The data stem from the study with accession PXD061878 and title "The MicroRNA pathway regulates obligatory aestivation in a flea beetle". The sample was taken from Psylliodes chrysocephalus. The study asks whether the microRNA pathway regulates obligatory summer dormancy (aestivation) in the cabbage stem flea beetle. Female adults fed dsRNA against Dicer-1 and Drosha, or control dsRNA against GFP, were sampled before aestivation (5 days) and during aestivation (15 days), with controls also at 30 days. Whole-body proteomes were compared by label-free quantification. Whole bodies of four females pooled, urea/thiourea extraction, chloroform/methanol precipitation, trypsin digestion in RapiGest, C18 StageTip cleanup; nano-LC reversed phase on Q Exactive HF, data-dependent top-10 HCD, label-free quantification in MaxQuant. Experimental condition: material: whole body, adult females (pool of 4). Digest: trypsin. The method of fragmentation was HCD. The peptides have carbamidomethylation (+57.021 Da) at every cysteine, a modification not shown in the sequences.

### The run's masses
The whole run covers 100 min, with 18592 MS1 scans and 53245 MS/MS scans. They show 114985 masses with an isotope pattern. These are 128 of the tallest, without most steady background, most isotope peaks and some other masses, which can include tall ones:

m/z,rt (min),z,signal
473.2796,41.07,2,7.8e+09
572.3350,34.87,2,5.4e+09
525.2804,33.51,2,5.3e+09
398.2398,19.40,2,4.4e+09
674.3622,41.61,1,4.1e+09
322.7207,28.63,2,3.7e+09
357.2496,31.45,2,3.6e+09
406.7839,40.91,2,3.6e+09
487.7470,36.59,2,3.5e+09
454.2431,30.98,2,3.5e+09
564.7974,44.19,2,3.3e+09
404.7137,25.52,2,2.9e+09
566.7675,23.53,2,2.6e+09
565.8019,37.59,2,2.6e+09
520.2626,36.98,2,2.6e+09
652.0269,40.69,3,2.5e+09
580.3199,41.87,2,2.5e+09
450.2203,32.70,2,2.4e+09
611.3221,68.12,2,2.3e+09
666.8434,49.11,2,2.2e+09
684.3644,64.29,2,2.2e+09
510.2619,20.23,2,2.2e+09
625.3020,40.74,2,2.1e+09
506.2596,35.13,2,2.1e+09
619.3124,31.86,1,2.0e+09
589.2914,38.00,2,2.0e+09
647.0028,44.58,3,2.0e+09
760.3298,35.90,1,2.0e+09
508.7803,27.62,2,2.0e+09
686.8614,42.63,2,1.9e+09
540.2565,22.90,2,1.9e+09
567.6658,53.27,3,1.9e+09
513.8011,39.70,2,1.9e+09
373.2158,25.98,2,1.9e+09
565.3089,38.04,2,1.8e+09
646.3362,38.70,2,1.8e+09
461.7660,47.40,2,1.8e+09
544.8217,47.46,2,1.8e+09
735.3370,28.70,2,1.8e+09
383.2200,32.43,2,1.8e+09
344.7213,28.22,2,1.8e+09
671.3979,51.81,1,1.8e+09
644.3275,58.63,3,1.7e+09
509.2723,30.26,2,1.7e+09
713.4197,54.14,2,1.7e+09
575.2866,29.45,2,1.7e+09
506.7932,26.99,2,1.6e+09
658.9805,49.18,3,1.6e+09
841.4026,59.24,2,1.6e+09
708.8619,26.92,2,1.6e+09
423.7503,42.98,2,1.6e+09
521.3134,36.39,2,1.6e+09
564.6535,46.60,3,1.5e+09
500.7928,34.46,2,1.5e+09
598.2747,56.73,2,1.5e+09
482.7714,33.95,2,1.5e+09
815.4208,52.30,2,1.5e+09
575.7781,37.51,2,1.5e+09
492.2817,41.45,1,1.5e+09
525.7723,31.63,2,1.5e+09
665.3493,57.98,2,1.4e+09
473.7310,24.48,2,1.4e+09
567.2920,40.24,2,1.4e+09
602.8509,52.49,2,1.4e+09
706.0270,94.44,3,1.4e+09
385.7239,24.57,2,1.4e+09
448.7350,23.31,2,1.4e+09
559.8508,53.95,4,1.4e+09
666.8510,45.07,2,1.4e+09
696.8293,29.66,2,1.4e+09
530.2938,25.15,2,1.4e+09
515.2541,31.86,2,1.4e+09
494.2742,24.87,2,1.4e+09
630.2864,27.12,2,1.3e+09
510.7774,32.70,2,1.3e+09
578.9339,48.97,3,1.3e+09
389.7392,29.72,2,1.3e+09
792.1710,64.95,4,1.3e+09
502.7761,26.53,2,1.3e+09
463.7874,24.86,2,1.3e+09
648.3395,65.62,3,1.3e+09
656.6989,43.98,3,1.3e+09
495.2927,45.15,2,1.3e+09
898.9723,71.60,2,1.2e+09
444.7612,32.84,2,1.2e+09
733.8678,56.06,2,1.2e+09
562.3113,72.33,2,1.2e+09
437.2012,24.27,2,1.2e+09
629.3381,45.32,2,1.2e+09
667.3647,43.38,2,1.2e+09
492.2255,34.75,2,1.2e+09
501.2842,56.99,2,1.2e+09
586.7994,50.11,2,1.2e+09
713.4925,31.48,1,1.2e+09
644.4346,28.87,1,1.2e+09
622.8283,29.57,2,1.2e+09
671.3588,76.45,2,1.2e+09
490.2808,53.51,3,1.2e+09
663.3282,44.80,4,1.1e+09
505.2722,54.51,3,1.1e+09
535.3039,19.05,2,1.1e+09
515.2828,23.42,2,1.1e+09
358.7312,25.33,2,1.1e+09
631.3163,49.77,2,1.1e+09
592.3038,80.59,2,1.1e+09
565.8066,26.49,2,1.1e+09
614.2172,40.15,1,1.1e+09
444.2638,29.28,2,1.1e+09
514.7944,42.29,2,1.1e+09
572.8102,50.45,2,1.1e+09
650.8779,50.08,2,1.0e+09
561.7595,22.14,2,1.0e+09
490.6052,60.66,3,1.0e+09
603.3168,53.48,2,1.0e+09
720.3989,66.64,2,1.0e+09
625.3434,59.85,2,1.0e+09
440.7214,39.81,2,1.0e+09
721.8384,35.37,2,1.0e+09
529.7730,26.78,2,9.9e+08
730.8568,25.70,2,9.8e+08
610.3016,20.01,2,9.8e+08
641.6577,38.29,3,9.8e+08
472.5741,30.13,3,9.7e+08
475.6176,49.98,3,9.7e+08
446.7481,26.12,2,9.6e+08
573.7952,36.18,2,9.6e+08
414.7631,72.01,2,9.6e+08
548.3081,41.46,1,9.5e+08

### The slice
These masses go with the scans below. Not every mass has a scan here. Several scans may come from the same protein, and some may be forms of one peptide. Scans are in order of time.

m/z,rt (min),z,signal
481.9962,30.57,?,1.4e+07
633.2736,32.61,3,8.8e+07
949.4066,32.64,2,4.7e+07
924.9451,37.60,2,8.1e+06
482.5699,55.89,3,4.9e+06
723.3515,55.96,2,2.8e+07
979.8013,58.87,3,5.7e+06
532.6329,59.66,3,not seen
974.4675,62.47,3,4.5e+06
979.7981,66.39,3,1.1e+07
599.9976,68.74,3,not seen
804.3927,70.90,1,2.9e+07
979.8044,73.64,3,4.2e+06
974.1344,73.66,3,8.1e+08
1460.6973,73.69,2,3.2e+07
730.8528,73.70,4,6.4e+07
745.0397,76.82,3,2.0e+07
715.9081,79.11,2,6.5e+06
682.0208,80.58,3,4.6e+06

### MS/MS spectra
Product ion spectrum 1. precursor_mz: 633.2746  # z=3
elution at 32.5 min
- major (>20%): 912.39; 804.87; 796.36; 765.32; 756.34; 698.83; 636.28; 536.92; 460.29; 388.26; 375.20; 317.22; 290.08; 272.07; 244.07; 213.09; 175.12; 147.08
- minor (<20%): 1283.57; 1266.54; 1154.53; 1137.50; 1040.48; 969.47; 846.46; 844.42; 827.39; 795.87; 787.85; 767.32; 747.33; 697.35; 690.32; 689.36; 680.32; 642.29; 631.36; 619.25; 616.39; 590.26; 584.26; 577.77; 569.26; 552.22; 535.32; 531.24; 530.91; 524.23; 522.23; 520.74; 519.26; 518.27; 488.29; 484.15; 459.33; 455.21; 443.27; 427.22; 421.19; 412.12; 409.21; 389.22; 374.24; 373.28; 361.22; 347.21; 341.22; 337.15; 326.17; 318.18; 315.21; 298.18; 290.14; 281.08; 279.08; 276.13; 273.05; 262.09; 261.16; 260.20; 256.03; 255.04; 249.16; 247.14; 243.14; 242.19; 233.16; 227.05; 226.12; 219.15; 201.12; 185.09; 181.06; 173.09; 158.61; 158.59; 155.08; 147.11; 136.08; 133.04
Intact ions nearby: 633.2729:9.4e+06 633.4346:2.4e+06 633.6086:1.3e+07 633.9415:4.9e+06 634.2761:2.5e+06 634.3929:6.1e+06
Peptide call: ECPDIENKFENTMDR
Est. probability: 0.99
Lower-ranked matches: none
From: Uncharacterized protein (PSYICH_LOCUS2493, A0A9P0CHA6)
What each peak is: C(cam) immonium at 133.04 | y1 at 175.12 | internal PD-CO at 185.09 | internal PD at 213.09 | a2 at 262.09 | b2-H2O at 272.07 | b2 at 290.08 | internal PDI at 326.17 | y3 at 421.19 | internal PDIE at 455.21 | b4-H2O at 484.15 | y8++ at 520.74 | y4 at 522.23 | y13+++ at 536.92 | y9-NH3++ at 569.26 | y9++ at 577.77 | y14+++ at 590.26 | y5-NH3 at 619.25 | y5 at 636.28 | y10++ at 642.29 | y11-NH3++ at 690.32 | internal PDIENK at 697.35 | y11++ at 698.83 | y12-H2O++ at 747.33 | y12++ at 756.34 | y6 at 765.32 | y13-H2O++ at 795.87 | y13-NH3++ at 796.36 | y13++ at 804.87 | y7 at 912.39 | y8 at 1040.48 | y9-NH3 at 1137.50 | y9 at 1154.53 | y10-NH3 at 1266.54 | y10 at 1283.57

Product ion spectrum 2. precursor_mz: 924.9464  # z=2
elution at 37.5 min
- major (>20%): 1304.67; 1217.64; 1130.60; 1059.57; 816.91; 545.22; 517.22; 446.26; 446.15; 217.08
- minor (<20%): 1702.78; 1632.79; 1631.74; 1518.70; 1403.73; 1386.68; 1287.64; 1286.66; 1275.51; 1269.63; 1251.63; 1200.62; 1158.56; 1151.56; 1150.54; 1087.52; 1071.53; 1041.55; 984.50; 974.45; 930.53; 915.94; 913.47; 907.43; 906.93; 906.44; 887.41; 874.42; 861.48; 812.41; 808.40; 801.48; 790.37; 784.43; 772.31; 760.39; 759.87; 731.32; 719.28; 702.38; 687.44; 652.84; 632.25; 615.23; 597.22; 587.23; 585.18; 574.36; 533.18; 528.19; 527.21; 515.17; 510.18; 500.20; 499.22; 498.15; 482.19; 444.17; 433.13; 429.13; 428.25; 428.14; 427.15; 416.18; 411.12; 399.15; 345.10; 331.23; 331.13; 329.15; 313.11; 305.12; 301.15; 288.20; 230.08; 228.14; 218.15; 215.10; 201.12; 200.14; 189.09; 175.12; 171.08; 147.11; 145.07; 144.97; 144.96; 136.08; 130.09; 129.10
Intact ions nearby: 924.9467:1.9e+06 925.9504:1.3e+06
Peptide call: TDNDVSSAEENLKDLAK
Est. probability: 0.99
Lower-ranked matches: none
From: Uncharacterized protein (PSYICH_LOCUS2493, A0A9P0CHA6)
What each peak is: y1-H2O at 129.10 | y1-NH3 at 130.09 | y1 at 147.11 | a2 at 189.09 | y2-H2O at 200.14 | y2-NH3 at 201.12 | internal DV at 215.10 | b2 at 217.08 | y2 at 218.15 | internal NL at 228.14 | internal DN at 230.08 | b3-H2O at 313.11 | internal NDV at 329.15 | b3 at 331.13 | y3 at 331.23 | internal DND at 345.10 | internal NDVS at 416.18 | b4-H2O at 428.14 | y4-H2O at 428.25 | b4-NH3 at 429.13 | internal DNDV at 444.17 | b4 at 446.15 | y4 at 446.26 | a5 at 517.22 | b5-H2O at 527.21 | b5-NH3 at 528.19 | b5 at 545.22 | y5 at 574.36 | b6-NH3 at 615.23 | b6 at 632.25 | y12++ at 652.84 | y6 at 687.44 | y13++ at 702.38 | b7 at 719.28 | b8-H2O at 772.31 | y7 at 801.48 | y15-NH3++ at 808.40 | y15++ at 816.91 | y16++ at 874.42 | precursor-H2O++ at 915.94 | y8 at 930.53 | y9-H2O at 1041.55 | y9 at 1059.57 | y10 at 1130.60 | y11-NH3 at 1200.62 | y11 at 1217.64 | b12 at 1275.51 | y12-H2O at 1286.66 | y12-NH3 at 1287.64 | y12 at 1304.67 | y13 at 1403.73 | b15 at 1631.74 | y15 at 1632.79 | b16 at 1702.78

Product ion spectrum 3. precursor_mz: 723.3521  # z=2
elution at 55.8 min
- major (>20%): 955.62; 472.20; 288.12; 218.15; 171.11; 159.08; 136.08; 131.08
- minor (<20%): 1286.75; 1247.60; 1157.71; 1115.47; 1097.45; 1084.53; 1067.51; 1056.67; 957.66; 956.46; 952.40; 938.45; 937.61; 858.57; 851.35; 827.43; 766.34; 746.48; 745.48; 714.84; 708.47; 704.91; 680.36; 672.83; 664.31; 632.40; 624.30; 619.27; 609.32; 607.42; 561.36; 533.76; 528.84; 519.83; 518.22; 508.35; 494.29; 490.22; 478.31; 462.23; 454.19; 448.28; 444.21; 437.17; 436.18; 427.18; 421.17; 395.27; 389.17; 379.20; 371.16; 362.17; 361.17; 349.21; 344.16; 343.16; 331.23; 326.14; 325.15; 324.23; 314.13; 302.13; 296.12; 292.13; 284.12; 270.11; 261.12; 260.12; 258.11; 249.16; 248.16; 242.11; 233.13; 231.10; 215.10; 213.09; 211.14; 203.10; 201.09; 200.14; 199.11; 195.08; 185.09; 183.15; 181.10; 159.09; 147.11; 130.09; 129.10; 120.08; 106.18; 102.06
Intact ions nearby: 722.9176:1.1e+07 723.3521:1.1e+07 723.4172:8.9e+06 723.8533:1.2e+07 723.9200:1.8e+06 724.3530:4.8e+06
Peptide call: TPYQEFADYLAK
Est. probability: 0.99
Lower-ranked matches: none
From: Small ribosomal subunit protein uS5 (PSYICH_LOCUS2080, A0A9P0G709)
What each peak is: E immonium at 102.06 | F immonium at 120.08 | y1-H2O at 129.10 | y1-NH3 at 130.09 | Y immonium at 136.08 | y1 at 147.11 | a2 at 171.11 | b2-H2O at 181.10 | b2 at 199.11 | y2-H2O at 200.14 | y2 at 218.15 | y3 at 331.23 | b3-H2O at 344.16 | b3 at 362.17 | internal YQE at 421.17 | b4 at 490.22 | y4 at 494.29 | internal PYQE at 518.22 | y9-H2O++ at 533.76 | y5 at 609.32 | b5 at 619.27 | y10++ at 624.30 | y11-NH3++ at 664.31 | y11++ at 672.83 | y6 at 680.36 | precursor-NH3++ at 714.84 | b6 at 766.34 | y7 at 827.43 | y8-H2O at 938.45 | b8 at 952.40 | y8 at 956.46 | y9-NH3 at 1067.51 | y9 at 1084.53 | b9-H2O at 1097.45 | b9 at 1115.47 | y10 at 1247.60
Looks chimeric with: SAETTPLIAIVTTK (2+), giving b2 at 159.08 | y2 at 248.16 | b3 at 288.12 | y3 at 349.21 | y4 at 448.28 | y5 at 561.36 | y6 at 632.40 | y7 at 745.48 | y9 at 955.62 | y10 at 1056.67 | y11 at 1157.71 | y12 at 1286.75

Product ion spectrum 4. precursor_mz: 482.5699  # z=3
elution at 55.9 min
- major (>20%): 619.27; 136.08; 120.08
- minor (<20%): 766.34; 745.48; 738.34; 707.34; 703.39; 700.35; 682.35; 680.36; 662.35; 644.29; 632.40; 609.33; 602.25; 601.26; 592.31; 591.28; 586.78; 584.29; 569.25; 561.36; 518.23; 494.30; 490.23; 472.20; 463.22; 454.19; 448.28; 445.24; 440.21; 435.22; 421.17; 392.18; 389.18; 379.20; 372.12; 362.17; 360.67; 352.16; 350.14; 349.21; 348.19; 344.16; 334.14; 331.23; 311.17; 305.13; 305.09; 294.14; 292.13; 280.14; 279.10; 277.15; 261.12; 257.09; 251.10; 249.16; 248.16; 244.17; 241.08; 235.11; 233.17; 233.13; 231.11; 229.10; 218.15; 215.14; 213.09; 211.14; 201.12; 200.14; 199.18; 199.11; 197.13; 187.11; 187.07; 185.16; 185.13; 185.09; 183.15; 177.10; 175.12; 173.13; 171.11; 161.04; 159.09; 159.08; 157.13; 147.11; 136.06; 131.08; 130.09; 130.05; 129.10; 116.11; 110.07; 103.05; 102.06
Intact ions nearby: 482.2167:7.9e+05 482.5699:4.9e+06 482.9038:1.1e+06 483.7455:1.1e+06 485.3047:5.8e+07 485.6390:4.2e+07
The same neutral mass as scan 3, at another charge and at about the same time. Recurring here: scan 3's b5, b6, y1, y2, y3, y4, y5 and y6.
Peptide call: TPYQEFADYLAK
Est. probability: 0.99
Lower-ranked matches: none
From: Small ribosomal subunit protein uS5 (PSYICH_LOCUS2080, A0A9P0G709)
What each peak is: E immonium at 102.06 | F immonium at 120.08 | y1-H2O at 129.10 | y1-NH3 at 130.09 | Y immonium at 136.08 | y1 at 147.11 | internal LA-CO at 157.13 | internal AD-CO at 159.08 | a2 at 171.11 | internal LA at 185.13 | internal AD at 187.07 | b2 at 199.11 | y2-H2O at 200.14 | y2-NH3 at 201.12 | y2 at 218.15 | internal PY-CO at 233.13 | internal YL-CO at 249.16 | internal DY-CO at 251.10 | internal PY at 261.12 | internal YL at 277.15 | internal DY at 279.10 | internal YQ at 292.13 | y3 at 331.23 | internal FAD at 334.14 | b3-H2O at 344.16 | internal YLA at 348.19 | internal ADY at 350.14 | b3 at 362.17 | internal PYQ at 389.18 | internal DYL at 392.18 | internal YQE at 421.17 | internal ADYL at 463.22 | b4 at 490.23 | y4 at 494.30 | internal PYQE at 518.23 | a5 at 591.28 | b5-H2O at 601.26 | y5 at 609.33 | b5 at 619.27 | y6-H2O at 662.35 | y6 at 680.36 | b6 at 766.34

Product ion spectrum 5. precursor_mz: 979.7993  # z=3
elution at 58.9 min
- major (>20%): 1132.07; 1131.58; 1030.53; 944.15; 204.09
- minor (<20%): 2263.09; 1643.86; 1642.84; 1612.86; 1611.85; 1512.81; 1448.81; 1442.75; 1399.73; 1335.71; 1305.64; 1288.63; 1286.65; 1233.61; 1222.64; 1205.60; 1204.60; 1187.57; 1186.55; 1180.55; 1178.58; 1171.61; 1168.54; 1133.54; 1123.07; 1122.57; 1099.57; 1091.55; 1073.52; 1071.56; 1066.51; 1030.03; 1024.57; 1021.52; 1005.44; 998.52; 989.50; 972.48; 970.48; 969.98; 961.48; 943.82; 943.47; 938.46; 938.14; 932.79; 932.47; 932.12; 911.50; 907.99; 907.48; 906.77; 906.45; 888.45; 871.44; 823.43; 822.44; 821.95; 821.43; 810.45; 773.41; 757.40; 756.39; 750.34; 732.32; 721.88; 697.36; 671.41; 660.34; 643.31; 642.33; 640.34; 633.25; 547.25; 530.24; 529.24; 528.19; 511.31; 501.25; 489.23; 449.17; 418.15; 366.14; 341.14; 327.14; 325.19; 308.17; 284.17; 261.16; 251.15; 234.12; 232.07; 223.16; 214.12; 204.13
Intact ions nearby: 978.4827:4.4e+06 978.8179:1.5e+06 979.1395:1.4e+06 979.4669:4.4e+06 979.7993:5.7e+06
Peptide call: MN(HexNAc2Hex2Fuc1)TTVLLDM(ox)ITLGENIHK selected as M+2
Est. probability: 0.90
Lower-ranked matches: none
From: Uncharacterized protein (PSYICH_LOCUS2493, A0A9P0CHA6)
What each peak is: ox HexNAc at 204.09 | internal IH-CO at 223.16 | internal IH at 251.15 | y2 at 284.17 | ox HexHexNAc at 366.14 | y4 at 511.31 | ox Hex2HexNAc at 528.19 | b5-H2O at 529.24 | b5-NH3 at 530.24 | b5 at 547.25 | y5 at 640.34 | b6-H2O at 642.33 | b6-NH3 at 643.31 | b6 at 660.34 | y6 at 697.36 | b7-NH3 at 756.39 | b7-NH3 13C at 757.40 | b7 at 773.41 | y7 at 810.45 | b8-NH3 at 871.44 | b8 at 888.45 | y16++ at 907.48 | y8 at 911.50 | y9 at 1024.57 | Y0++ at 1030.03 | Y0++ 13C at 1030.53 | Y1++ at 1131.58 | Y1++ 13C at 1132.07 | y10 at 1171.61 | Y1+Fuc++ at 1204.60 | y11-CH4SO at 1222.64 | y11 at 1286.65 | y12 at 1399.73 | y13-CH4SO at 1448.81 | y13 at 1512.81 | y14 at 1611.85 | y14 13C at 1612.86

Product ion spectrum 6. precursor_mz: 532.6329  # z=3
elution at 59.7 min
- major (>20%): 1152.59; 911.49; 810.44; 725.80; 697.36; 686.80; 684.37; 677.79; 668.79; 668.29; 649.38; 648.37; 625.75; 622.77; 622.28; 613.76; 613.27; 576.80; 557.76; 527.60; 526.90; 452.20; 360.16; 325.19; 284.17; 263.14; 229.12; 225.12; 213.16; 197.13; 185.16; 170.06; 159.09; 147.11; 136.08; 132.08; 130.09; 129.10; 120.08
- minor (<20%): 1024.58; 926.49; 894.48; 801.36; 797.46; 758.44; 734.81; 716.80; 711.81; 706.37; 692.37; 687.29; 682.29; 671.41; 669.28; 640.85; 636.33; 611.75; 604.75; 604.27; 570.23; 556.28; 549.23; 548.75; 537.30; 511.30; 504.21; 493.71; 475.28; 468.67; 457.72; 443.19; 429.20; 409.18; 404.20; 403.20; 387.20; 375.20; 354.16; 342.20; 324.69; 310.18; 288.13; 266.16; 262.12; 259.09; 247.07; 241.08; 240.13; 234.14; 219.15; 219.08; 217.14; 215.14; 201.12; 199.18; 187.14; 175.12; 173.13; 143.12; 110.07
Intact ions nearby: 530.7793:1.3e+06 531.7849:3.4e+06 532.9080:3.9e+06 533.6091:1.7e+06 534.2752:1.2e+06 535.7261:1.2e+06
Peptide call: VLLDMITLGENIHK
Est. probability: 0.99
Lower-ranked matches: none
From: Uncharacterized protein (PSYICH_LOCUS2493, A0A9P0CHA6)
What each peak is: H immonium at 110.07 | y1-H2O at 129.10 | y1-NH3 at 130.09 | y1 at 147.11 | a2 at 185.16 | b2 at 213.16 | y2-H2O at 266.16 | y2 at 284.17 | internal LLD at 342.20 | internal LDM at 360.16 | y4 at 511.30 | y12++ at 692.37 | y6 at 697.36 | y7 at 810.44 | y8 at 911.49 | y9 at 1024.58

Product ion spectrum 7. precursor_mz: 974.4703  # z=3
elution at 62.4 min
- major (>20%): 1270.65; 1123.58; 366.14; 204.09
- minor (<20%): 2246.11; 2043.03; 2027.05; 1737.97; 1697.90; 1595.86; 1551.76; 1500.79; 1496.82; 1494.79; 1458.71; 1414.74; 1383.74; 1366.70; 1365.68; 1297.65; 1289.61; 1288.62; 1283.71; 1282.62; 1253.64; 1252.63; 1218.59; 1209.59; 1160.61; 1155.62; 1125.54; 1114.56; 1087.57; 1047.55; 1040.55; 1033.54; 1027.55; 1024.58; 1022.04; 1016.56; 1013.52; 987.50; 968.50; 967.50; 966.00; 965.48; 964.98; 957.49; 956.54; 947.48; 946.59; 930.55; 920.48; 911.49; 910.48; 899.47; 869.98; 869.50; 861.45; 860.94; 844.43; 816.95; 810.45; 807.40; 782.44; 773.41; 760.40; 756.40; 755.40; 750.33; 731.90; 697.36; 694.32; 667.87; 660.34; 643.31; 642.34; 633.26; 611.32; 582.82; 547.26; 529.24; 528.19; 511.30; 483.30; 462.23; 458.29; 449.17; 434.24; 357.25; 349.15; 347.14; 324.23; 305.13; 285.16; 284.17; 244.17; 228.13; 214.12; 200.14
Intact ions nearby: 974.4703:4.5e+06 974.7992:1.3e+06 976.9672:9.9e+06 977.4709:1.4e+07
Peptide call: MNTTVLLDMITLGENIHK carrying about 876 Da of N-glycan of unsettled composition, taking the precursor as the M+2 isotope peak
Est. probability: 0.90
Lower-ranked matches: none
From: Uncharacterized protein (PSYICH_LOCUS2493, A0A9P0CHA6)
What each peak is: internal NI-CO at 200.14 | ox HexNAc at 204.09 | internal NI at 228.13 | y2 at 284.17 | b3 at 347.14 | ox HexHexNAc at 366.14 | y4 at 511.30 | ox Hex2HexNAc at 528.19 | b5-H2O at 529.24 | b5 at 547.26 | b6-H2O at 642.34 | b6-NH3 at 643.31 | b6 at 660.34 | y6 at 697.36 | b7-H2O at 755.40 | b7-NH3 at 756.40 | b7 at 773.41 | y7 at 810.45 | y8 at 911.49 | Y0++ at 1022.04 | y9 at 1024.58 | b10-H2O at 1114.56 | Y1++ at 1123.58 | y10 at 1155.62 | y11-H2O at 1252.63 | y11-NH3 at 1253.64 | y11 at 1270.65 | y12-NH3 at 1366.70 | y12 at 1383.74 | y13 at 1496.82 | y14 at 1595.86 | Y0 at 2043.03 | Y1 at 2246.11

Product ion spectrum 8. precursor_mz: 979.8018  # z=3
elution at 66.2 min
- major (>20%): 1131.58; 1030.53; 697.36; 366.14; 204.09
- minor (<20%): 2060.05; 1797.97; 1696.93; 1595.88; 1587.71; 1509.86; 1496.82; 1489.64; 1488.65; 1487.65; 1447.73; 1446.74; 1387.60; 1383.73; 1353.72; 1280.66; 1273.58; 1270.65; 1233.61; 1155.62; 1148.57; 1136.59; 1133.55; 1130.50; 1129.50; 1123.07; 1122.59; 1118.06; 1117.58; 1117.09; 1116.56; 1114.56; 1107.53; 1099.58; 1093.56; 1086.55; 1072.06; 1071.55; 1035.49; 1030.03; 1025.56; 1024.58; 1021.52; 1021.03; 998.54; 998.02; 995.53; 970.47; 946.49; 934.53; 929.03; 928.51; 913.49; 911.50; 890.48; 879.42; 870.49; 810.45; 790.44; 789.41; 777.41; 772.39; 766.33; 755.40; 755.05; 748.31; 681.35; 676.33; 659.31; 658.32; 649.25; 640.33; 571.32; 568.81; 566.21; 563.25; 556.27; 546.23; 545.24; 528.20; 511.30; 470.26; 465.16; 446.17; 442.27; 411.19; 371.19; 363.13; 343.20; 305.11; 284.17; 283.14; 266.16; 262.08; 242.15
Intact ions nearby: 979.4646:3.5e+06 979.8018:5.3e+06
Peptide call: M(ox)NTTVLLDMITLGENIHK, glycosylated (about 876 Da of glycan, composition uncertain), taking the precursor as the M+2 isotope peak
Est. probability: 0.90
Lower-ranked matches: none
From: Uncharacterized protein (PSYICH_LOCUS2493, A0A9P0CHA6)
What each peak is: ox HexNAc at 204.09 | b2 at 262.08 | y2-H2O at 266.16 | y2 at 284.17 | b3 at 363.13 | ox HexHexNAc at 366.14 | b4-H2O at 446.17 | y4 at 511.30 | ox Hex2HexNAc at 528.20 | b5-H2O at 545.24 | b5-NH3 at 546.23 | b5 at 563.25 | y5 at 640.33 | b6-H2O at 658.32 | b6-NH3 at 659.31 | b6 at 676.33 | y6 at 697.36 | b7-NH3 at 772.39 | b7 at 789.41 | y7 at 810.45 | y16-H2O++ at 890.48 | y8 at 911.50 | y9 at 1024.58 | Y0++ at 1030.03 | Y0++ 13C at 1030.53 | b9 at 1035.49 | Y1++ at 1131.58 | b10 at 1148.57 | y10 at 1155.62 | y11 at 1270.65 | y12 at 1383.73 | y13 at 1496.82 | y14 at 1595.88 | y15 at 1696.93 | y16 at 1797.97

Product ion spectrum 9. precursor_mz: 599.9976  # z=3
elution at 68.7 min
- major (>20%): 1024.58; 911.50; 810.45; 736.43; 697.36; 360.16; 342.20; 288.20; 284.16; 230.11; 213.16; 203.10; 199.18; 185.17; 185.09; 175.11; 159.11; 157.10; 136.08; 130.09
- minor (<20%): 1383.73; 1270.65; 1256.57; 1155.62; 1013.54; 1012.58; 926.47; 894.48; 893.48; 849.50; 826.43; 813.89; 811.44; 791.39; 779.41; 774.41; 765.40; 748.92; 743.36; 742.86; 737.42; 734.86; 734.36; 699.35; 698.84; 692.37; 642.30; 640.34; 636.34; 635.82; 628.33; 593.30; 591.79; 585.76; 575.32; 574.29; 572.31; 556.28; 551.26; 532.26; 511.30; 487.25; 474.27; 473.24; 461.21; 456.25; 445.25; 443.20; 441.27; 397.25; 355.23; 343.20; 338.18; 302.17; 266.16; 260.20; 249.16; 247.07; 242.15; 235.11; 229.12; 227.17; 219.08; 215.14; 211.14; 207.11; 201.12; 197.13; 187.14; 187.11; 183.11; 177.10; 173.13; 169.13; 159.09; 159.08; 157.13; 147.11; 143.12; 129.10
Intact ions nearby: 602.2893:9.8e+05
Relative to scan 6, the neutral mass is about 202.09 Da heavier. The peaks in common include that scan's y1, y4, y6, y7, y8, y9 and y12++.
Peptide call: TTVLLDMITLGENIHK
Est. probability: 0.99
Lower-ranked matches: none
From: Uncharacterized protein (PSYICH_LOCUS2493, A0A9P0CHA6)
What each peak is: y1-H2O at 129.10 | y1-NH3 at 130.09 | y1 at 147.11 | internal TV-CO at 173.13 | a2 at 175.11 | internal TV-H2O at 183.11 | b2-H2O at 185.09 | internal VL-CO at 185.17 | internal IT-CO at 187.14 | internal IT-H2O at 197.13 | internal LL-CO at 199.18 | internal TV at 201.12 | b2 at 203.10 | internal VL at 213.16 | internal IT at 215.14 | internal DM-CO at 219.08 | internal LL at 227.17 | internal LD at 229.12 | internal DM at 247.07 | y2-H2O at 266.16 | b3-H2O at 284.16 | b3 at 302.17 | internal LLD at 342.20 | internal LDM at 360.16 | y3 at 397.25 | internal VLLD at 441.27 | y8++ at 456.25 | internal LLDM at 473.24 | y4 at 511.30 | y11++ at 635.82 | y5 at 640.34 | y12++ at 692.37 | y6 at 697.36 | y13++ at 748.92 | b7 at 774.41 | y7 at 810.45 | b15++ at 826.43 | y8-H2O at 893.48 | y8-NH3 at 894.48 | y8 at 911.50 | y9 at 1024.58 | y10 at 1155.62 | y11 at 1270.65 | y12 at 1383.73

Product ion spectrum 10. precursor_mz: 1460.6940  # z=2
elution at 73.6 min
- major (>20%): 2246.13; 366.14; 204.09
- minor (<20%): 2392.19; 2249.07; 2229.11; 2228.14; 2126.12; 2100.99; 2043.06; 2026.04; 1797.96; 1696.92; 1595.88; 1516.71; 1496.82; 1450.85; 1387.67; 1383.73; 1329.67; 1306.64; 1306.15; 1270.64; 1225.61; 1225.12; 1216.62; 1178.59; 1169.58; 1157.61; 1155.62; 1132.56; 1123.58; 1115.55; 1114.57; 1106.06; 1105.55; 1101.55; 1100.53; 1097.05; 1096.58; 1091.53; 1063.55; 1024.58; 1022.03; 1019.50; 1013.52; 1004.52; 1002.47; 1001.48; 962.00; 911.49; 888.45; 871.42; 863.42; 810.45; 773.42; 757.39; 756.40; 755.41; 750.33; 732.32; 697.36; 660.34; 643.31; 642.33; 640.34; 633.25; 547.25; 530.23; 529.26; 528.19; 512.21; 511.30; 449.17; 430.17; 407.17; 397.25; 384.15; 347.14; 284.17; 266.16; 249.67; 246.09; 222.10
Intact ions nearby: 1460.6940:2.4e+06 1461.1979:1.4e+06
Peptide call: MN(HexNAc2Hex2Fuc1)TTVLLDMITLGENIHK selected as M+1
Est. probability: 0.90
Lower-ranked matches: none
From: Uncharacterized protein (PSYICH_LOCUS2493, A0A9P0CHA6)
What each peak is: ox HexNAc at 204.09 | b2 at 246.09 | y2-H2O at 266.16 | y2 at 284.17 | b3 at 347.14 | ox HexHexNAc at 366.14 | y3 at 397.25 | b4-H2O at 430.17 | y4 at 511.30 | ox Hex2HexNAc at 528.19 | b5-NH3 at 530.23 | b5 at 547.25 | y5 at 640.34 | b6-H2O at 642.33 | b6-NH3 at 643.31 | b6 at 660.34 | y6 at 697.36 | b7-H2O at 755.41 | b7-NH3 at 756.40 | b7 at 773.42 | y7 at 810.45 | b8-NH3 at 871.42 | b8 at 888.45 | y8 at 911.49 | b9-H2O at 1001.48 | b9-NH3 at 1002.47 | b9 at 1019.50 | Y0++ at 1022.03 | y9 at 1024.58 | b10-H2O at 1114.57 | b10-NH3 at 1115.55 | Y1++ at 1123.58 | b10 at 1132.56 | y10 at 1155.62 | Y2++ at 1225.12 | y11 at 1270.64 | Y3++ at 1306.15 | Y3++ 13C at 1306.64 | b12-NH3 at 1329.67 | y12 at 1383.73 | y13 at 1496.82 | y14 at 1595.88 | y15 at 1696.92 | y16 at 1797.96 | Y0 at 2043.06 | Y1 at 2246.13 | Y1+Fuc at 2392.19

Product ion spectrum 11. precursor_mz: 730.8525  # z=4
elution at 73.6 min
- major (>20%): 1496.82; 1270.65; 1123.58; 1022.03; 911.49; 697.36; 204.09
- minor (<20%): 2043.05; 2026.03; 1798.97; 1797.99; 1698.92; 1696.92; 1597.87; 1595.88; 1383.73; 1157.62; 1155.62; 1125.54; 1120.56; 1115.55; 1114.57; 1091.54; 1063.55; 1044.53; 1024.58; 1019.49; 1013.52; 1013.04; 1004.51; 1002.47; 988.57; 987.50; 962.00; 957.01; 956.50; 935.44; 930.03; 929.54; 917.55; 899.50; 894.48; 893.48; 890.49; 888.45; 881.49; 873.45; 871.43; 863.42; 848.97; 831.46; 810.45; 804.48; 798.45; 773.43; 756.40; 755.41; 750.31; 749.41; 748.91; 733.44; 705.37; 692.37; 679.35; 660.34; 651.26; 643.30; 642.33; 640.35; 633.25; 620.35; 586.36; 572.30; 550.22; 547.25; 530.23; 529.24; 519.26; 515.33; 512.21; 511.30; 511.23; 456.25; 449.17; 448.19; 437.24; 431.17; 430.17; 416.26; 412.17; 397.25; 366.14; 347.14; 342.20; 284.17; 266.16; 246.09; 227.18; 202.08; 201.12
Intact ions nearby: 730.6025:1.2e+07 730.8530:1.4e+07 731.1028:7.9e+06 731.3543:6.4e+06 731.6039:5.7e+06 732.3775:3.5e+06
Peptide call: MNTTVLLDMITLGENIHK with an N-glycan of about 876 Da, composition not settled, taking the precursor as the M+1 isotope peak
Est. probability: 0.90
Lower-ranked matches: none
From: Uncharacterized protein (PSYICH_LOCUS2493, A0A9P0CHA6)
What each peak is: internal TV at 201.12 | ox HexNAc at 204.09 | internal LL at 227.18 | b2 at 246.09 | y2-H2O at 266.16 | y2 at 284.17 | y9+++ at 342.20 | b3 at 347.14 | ox HexHexNAc at 366.14 | y3 at 397.25 | b4-H2O at 430.17 | b4 at 448.19 | y8++ at 456.25 | y4 at 511.30 | a5 at 519.26 | b5-H2O at 529.24 | b5-NH3 at 530.23 | b5 at 547.25 | y5 at 640.35 | b6-H2O at 642.33 | b6-NH3 at 643.30 | b6 at 660.34 | y6-H2O at 679.35 | y12++ at 692.37 | y6 at 697.36 | y13++ at 748.91 | b7-H2O at 755.41 | b7-NH3 at 756.40 | b7 at 773.43 | y14++ at 798.45 | y7 at 810.45 | y15++ at 848.97 | b8-NH3 at 871.43 | b8 at 888.45 | y16-H2O++ at 890.49 | y8-H2O at 893.48 | y16++ at 899.50 | y8 at 911.49 | y17++ at 956.50 | y17++ 13C at 957.01 | b9-NH3 at 1002.47 | b9 at 1019.49 | Y0++ at 1022.03 | y9 at 1024.58 | b10-H2O at 1114.57 | b10-NH3 at 1115.55 | Y1++ at 1123.58 | y10 at 1155.62 | y11 at 1270.65 | y12 at 1383.73 | y13 at 1496.82 | y14 at 1595.88 | y15 at 1696.92 | y16 at 1797.99 | Y0 at 2043.05

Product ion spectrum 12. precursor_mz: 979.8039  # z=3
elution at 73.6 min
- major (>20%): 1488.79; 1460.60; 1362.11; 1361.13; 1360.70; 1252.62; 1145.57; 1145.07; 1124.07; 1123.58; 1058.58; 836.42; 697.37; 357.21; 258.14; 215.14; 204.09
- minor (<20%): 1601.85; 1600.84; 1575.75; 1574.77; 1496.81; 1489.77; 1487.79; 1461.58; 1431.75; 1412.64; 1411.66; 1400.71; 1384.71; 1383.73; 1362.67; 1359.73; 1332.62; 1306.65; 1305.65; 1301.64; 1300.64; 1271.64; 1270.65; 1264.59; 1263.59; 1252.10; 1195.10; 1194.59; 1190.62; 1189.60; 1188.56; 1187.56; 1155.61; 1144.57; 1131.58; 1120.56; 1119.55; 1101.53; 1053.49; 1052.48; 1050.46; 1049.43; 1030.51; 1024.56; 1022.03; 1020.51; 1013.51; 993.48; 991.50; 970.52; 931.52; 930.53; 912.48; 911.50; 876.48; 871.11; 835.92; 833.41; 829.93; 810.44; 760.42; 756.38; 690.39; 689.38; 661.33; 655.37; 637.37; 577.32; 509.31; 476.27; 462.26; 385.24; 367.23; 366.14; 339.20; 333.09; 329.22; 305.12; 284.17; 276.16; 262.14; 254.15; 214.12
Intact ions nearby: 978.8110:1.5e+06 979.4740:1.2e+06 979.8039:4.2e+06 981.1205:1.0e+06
Peptide call: MN(HexNAc2Hex3)TTVLLDMITLGENIHK selected as M+2
Est. probability: 0.90
Lower-ranked matches: none
From: Uncharacterized protein (PSYICH_LOCUS2493, A0A9P0CHA6)
What each peak is: ox HexNAc at 204.09 | ox HexHexNAc at 366.14 | internal ITLG at 385.24 | y6 at 697.37 | b7-NH3 at 756.38 | y7 at 810.44 | Y3+++ at 871.11 | y8 at 911.50 | Y0++ at 1022.03 | y9 at 1024.56 | Y1++ at 1123.58 | Y1++ 13C at 1124.07 | y10 at 1155.61 | y11-H2O at 1252.62 | y11 at 1270.65 | y12 at 1383.73 | y13 at 1496.81

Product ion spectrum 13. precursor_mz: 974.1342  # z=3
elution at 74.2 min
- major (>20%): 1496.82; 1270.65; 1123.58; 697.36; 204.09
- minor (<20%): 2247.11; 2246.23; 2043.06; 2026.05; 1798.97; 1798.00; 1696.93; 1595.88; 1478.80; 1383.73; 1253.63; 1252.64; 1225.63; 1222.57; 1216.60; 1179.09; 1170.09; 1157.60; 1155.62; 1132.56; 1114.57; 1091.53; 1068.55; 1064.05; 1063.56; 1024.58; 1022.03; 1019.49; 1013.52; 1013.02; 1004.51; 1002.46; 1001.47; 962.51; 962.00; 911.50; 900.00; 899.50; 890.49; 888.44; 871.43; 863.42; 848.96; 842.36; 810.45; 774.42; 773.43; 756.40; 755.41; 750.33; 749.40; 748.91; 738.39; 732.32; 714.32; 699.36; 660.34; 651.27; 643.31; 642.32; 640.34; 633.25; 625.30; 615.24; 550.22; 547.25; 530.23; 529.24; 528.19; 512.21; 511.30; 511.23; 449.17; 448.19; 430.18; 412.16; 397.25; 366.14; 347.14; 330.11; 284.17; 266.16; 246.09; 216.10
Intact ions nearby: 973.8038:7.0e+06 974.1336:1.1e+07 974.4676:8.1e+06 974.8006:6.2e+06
Peptide call: MNTTVLLDMITLGENIHK carrying about 876 Da of N-glycan of unsettled composition, taking the precursor as the M+1 isotope peak
Est. probability: 0.90
Lower-ranked matches: none
From: Uncharacterized protein (PSYICH_LOCUS2493, A0A9P0CHA6)
What each peak is: ox HexNAc at 204.09 | internal NT at 216.10 | b2 at 246.09 | y2-H2O at 266.16 | y2 at 284.17 | b3-NH3 at 330.11 | b3 at 347.14 | ox HexHexNAc at 366.14 | y3 at 397.25 | b4-H2O at 430.18 | b4 at 448.19 | y4 at 511.30 | ox Hex2HexNAc at 528.19 | b5-H2O at 529.24 | b5-NH3 at 530.23 | b5 at 547.25 | y5 at 640.34 | b6-H2O at 642.32 | b6-NH3 at 643.31 | b6 at 660.34 | y6 at 697.36 | y13++ at 748.91 | y13++ 13C at 749.40 | b7-H2O at 755.41 | b7-NH3 at 756.40 | b7 at 773.43 | y7 at 810.45 | y15++ at 848.96 | b8-NH3 at 871.43 | b8 at 888.44 | y16-H2O++ at 890.49 | y16++ at 899.50 | y16++ 13C at 900.00 | y8 at 911.50 | b9-H2O at 1001.47 | b9-NH3 at 1002.46 | b9 at 1019.49 | Y0++ at 1022.03 | y9 at 1024.58 | b10-H2O at 1114.57 | Y1++ at 1123.58 | b10 at 1132.56 | y10 at 1155.62 | b11-NH3 at 1216.60 | y11-H2O at 1252.64 | y11-NH3 at 1253.63 | y11 at 1270.65 | y12 at 1383.73 | y13-H2O at 1478.80 | y13 at 1496.82 | y14 at 1595.88 | y15 at 1696.93 | y16 at 1798.00 | Y0 at 2043.06

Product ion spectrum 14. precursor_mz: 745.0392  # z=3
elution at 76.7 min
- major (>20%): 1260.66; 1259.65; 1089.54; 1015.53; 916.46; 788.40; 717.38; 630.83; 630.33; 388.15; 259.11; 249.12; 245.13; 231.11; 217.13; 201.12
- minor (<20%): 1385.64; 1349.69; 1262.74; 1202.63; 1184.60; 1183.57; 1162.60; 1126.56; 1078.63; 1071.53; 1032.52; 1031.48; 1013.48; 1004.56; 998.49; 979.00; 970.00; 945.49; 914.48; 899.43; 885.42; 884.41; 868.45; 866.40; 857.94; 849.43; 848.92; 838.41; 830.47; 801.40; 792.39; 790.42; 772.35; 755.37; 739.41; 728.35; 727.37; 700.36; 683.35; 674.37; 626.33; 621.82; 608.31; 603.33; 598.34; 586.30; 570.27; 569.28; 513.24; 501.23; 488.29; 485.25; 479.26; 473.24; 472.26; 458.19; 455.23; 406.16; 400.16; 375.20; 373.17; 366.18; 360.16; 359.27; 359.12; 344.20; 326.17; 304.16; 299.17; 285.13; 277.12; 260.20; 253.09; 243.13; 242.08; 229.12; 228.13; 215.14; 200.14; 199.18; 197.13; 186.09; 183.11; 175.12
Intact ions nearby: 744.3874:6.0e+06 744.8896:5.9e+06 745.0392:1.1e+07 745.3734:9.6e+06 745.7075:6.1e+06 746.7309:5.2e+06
Peptide call: EFEIIDHFIGSDLNDEVLK
Est. probability: 0.99
Lower-ranked matches: none
From: Small ribosomal subunit protein uS5 (PSYICH_LOCUS2080, A0A9P0G709)
What each peak is: a2 at 249.12 | b2-H2O at 259.11 | y2 at 260.20 | b2 at 277.12 | internal NDE at 359.12 | y3 at 359.27 | internal IDH at 366.18 | internal IGSD at 373.17 | b3-H2O at 388.15 | internal DHF at 400.16 | b3 at 406.16 | internal DLND at 458.19 | internal IIDH at 479.26 | b4-H2O at 501.23 | internal IDHF at 513.24 | y5 at 603.33 | y6-NH3 at 700.36 | y6 at 717.38 | y14-H2O++ at 792.39 | y14++ at 801.40 | y15++ at 857.94 | b7-H2O at 866.40 | b7 at 884.41 | y16++ at 914.48 | y8 at 945.49 | y17++ at 979.00 | b8-H2O at 1013.48 | b8 at 1031.48 | y9 at 1032.52 | y10-H2O at 1071.53 | y10 at 1089.54 | b9-H2O at 1126.56 | b10-H2O at 1183.57 | y11 at 1202.63 | y12 at 1349.69 | b12-H2O at 1385.64
Looks chimeric with: DIPFVQNWIAER (2+), giving y1 at 175.12 | b2 at 229.12 | y2 at 304.16 | b3 at 326.17 | y3 at 375.20 | b4 at 473.24 | y5 at 674.37 | y6 at 788.40 | y7 at 916.46 | y8 at 1015.53 | y9 at 1162.60 | b10 at 1184.60 | y10 at 1259.65

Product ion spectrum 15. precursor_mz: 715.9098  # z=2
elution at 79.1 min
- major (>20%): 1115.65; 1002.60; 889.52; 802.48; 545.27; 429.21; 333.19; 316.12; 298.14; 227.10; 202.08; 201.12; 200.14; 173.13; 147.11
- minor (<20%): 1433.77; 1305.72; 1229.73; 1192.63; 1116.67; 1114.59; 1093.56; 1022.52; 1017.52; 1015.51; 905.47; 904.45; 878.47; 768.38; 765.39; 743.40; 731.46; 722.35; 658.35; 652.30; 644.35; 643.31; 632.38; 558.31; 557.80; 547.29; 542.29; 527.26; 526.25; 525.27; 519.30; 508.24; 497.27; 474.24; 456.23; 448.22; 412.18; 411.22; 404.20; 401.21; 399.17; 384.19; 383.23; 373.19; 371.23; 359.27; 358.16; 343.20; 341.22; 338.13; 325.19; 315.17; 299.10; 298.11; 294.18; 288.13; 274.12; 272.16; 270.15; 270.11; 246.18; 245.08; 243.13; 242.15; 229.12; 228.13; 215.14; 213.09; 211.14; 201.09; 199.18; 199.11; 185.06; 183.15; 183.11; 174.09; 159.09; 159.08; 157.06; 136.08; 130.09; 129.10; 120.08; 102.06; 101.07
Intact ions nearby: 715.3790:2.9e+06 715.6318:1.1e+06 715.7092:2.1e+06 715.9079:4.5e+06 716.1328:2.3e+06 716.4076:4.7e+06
Peptide call: NSNILSAVLCLVK
Est. probability: 0.90
Lower-ranked matches: none
From: U2A'/phosphoprotein 32 family A C-terminal domain-containing protein (PSYICH_LOCUS10795, A0A9P0GER5)
What each peak is: y1-H2O at 129.10 | y1-NH3 at 130.09 | y1 at 147.11 | a2 at 174.09 | b2-NH3 at 185.06 | b2 at 202.08 | y2 at 246.18 | internal LSA at 272.16 | a3 at 288.13 | b3-H2O at 298.11 | b3-NH3 at 299.10 | internal SNI at 315.17 | b3 at 316.12 | internal NIL at 341.22 | y3 at 359.27 | internal LSAV at 371.23 | internal VLC at 373.19 | a4 at 401.21 | b4 at 429.21 | y4 at 519.30 | b5-NH3 at 525.27 | b5 at 542.29 | y5 at 632.38 | y7 at 802.48 | y8 at 889.52 | y9 at 1002.60 | y11 at 1229.73
Looks chimeric with: ASEIGGHILSGAVIQPEALDELIPDWK (4+), giving b2 at 159.08 | y2 at 333.19 | y3 at 448.22 | y4 at 545.27 | b7 at 652.30 | y5 at 658.35 | b8 at 765.39 | b9 at 878.47 | y8 at 1015.51 | b11 at 1022.52 | b12 at 1093.56 | b13 at 1192.63 | b14 at 1305.72 | b15 at 1433.77

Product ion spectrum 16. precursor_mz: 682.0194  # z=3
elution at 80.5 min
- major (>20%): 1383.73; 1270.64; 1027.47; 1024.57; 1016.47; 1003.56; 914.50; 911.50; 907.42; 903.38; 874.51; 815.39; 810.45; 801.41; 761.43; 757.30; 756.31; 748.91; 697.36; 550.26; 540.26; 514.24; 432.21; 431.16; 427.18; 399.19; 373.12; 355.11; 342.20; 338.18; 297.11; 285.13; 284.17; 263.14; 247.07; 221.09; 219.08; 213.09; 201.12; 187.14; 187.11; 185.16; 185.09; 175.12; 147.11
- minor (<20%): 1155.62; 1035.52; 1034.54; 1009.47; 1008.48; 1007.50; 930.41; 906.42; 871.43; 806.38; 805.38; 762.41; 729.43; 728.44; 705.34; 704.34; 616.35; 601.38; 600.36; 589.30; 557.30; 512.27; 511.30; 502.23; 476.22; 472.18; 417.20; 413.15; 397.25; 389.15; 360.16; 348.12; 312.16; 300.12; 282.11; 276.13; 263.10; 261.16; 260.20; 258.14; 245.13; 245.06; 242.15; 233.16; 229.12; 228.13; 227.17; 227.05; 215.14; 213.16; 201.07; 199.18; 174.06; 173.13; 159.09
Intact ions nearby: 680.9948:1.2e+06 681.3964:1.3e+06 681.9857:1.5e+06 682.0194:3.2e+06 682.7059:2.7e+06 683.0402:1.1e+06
Relative to scan 9, the neutral mass is about 246.07 Da heavier. Shared peaks include that scan's y6, y7, y8, y9, y10, y11, y12 and y13++.
Peptide call: MN(deam)TTVLLDMITLGENIHK
Est. probability: 0.98
Lower-ranked matches: none
From: Uncharacterized protein (PSYICH_LOCUS2493, A0A9P0CHA6)
What each peak is: y1 at 147.11 | a2 at 219.08 | b2 at 247.07 | y2 at 284.17 | y5-NH3++ at 312.16 | internal LLD at 342.20 | b3 at 348.12 | internal LDM at 360.16 | internal N(deam)TTV at 417.20 | b4-H2O at 431.16 | y4 at 511.30 | y6 at 697.36 | y13++ at 748.91 | y7 at 810.45 | b8-H2O at 871.43 | y8 at 911.50 | y9 at 1024.57 | y10 at 1155.62 | y11 at 1270.64 | y12 at 1383.73

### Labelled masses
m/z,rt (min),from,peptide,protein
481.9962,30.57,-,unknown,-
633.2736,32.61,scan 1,ECPDIENKFENTMDR,Uncharacterized protein (A0A9P0CHA6)
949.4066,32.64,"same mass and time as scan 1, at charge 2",ECPDIENKFENTMDR,Uncharacterized protein (A0A9P0CHA6)
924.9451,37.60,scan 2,TDNDVSSAEENLKDLAK,Uncharacterized protein (A0A9P0CHA6)
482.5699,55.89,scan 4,TPYQEFADYLAK,Small ribosomal subunit protein uS5 (A0A9P0G709)
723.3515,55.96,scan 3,TPYQEFADYLAK,Small ribosomal subunit protein uS5 (A0A9P0G709)
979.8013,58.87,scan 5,MN(HexNAc2Hex2Fuc1)TTVLLDM(ox)ITLGENIHK selected as M+2,Uncharacterized protein (A0A9P0CHA6)
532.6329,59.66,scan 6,VLLDMITLGENIHK,Uncharacterized protein (A0A9P0CHA6)
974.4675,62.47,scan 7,"MNTTVLLDMITLGENIHK with an N-glycan of about 876 Da, composition not settled, taking the precursor as the M+2 isotope peak",Uncharacterized protein (A0A9P0CHA6)
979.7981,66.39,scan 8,"M(ox)NTTVLLDMITLGENIHK carrying about 876 Da of N-glycan of unsettled composition, taking the precursor as the M+2 isotope peak",Uncharacterized protein (A0A9P0CHA6)
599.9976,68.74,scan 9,TTVLLDMITLGENIHK,Uncharacterized protein (A0A9P0CHA6)
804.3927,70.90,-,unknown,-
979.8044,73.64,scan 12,MN(HexNAc2Hex3)TTVLLDMITLGENIHK selected as M+2,Uncharacterized protein (A0A9P0CHA6)
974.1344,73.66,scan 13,"MNTTVLLDMITLGENIHK with an N-glycan of about 876 Da, composition not settled, taking the precursor as the M+1 isotope peak",Uncharacterized protein (A0A9P0CHA6)
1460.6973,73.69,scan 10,MN(HexNAc2Hex2Fuc1)TTVLLDMITLGENIHK selected as M+1,Uncharacterized protein (A0A9P0CHA6)
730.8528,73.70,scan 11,"MNTTVLLDMITLGENIHK, glycosylated (about 876 Da of glycan, composition uncertain), taking the precursor as the M+1 isotope peak",Uncharacterized protein (A0A9P0CHA6)
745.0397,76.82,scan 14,EFEIIDHFIGSDLNDEVLK,Small ribosomal subunit protein uS5 (A0A9P0G709)
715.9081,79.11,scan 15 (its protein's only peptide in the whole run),NSNILSAVLCLVK,U2A'/phosphoprotein 32 family A C-terminal domain-containing protein (A0A9P0GER5) (rests on one peptide)
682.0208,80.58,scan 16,MN(deam)TTVLLDMITLGENIHK,Uncharacterized protein (A0A9P0CHA6)

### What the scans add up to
- Scans 1, 2, 5, 6, 7, 8, 9, 10, 11, 12, 13 and 16: 5 peptides of Uncharacterized protein (PSYICH_LOCUS2493, A0A9P0CHA6). These scans cover residues 20-36 and 42-74 of its 227 residues.
- Scans 3, 4 and 14: 2 peptides of Small ribosomal subunit protein uS5 (PSYICH_LOCUS2080, A0A9P0G709). These scans cover residues 80-98 and 254-265 of its 279 residues.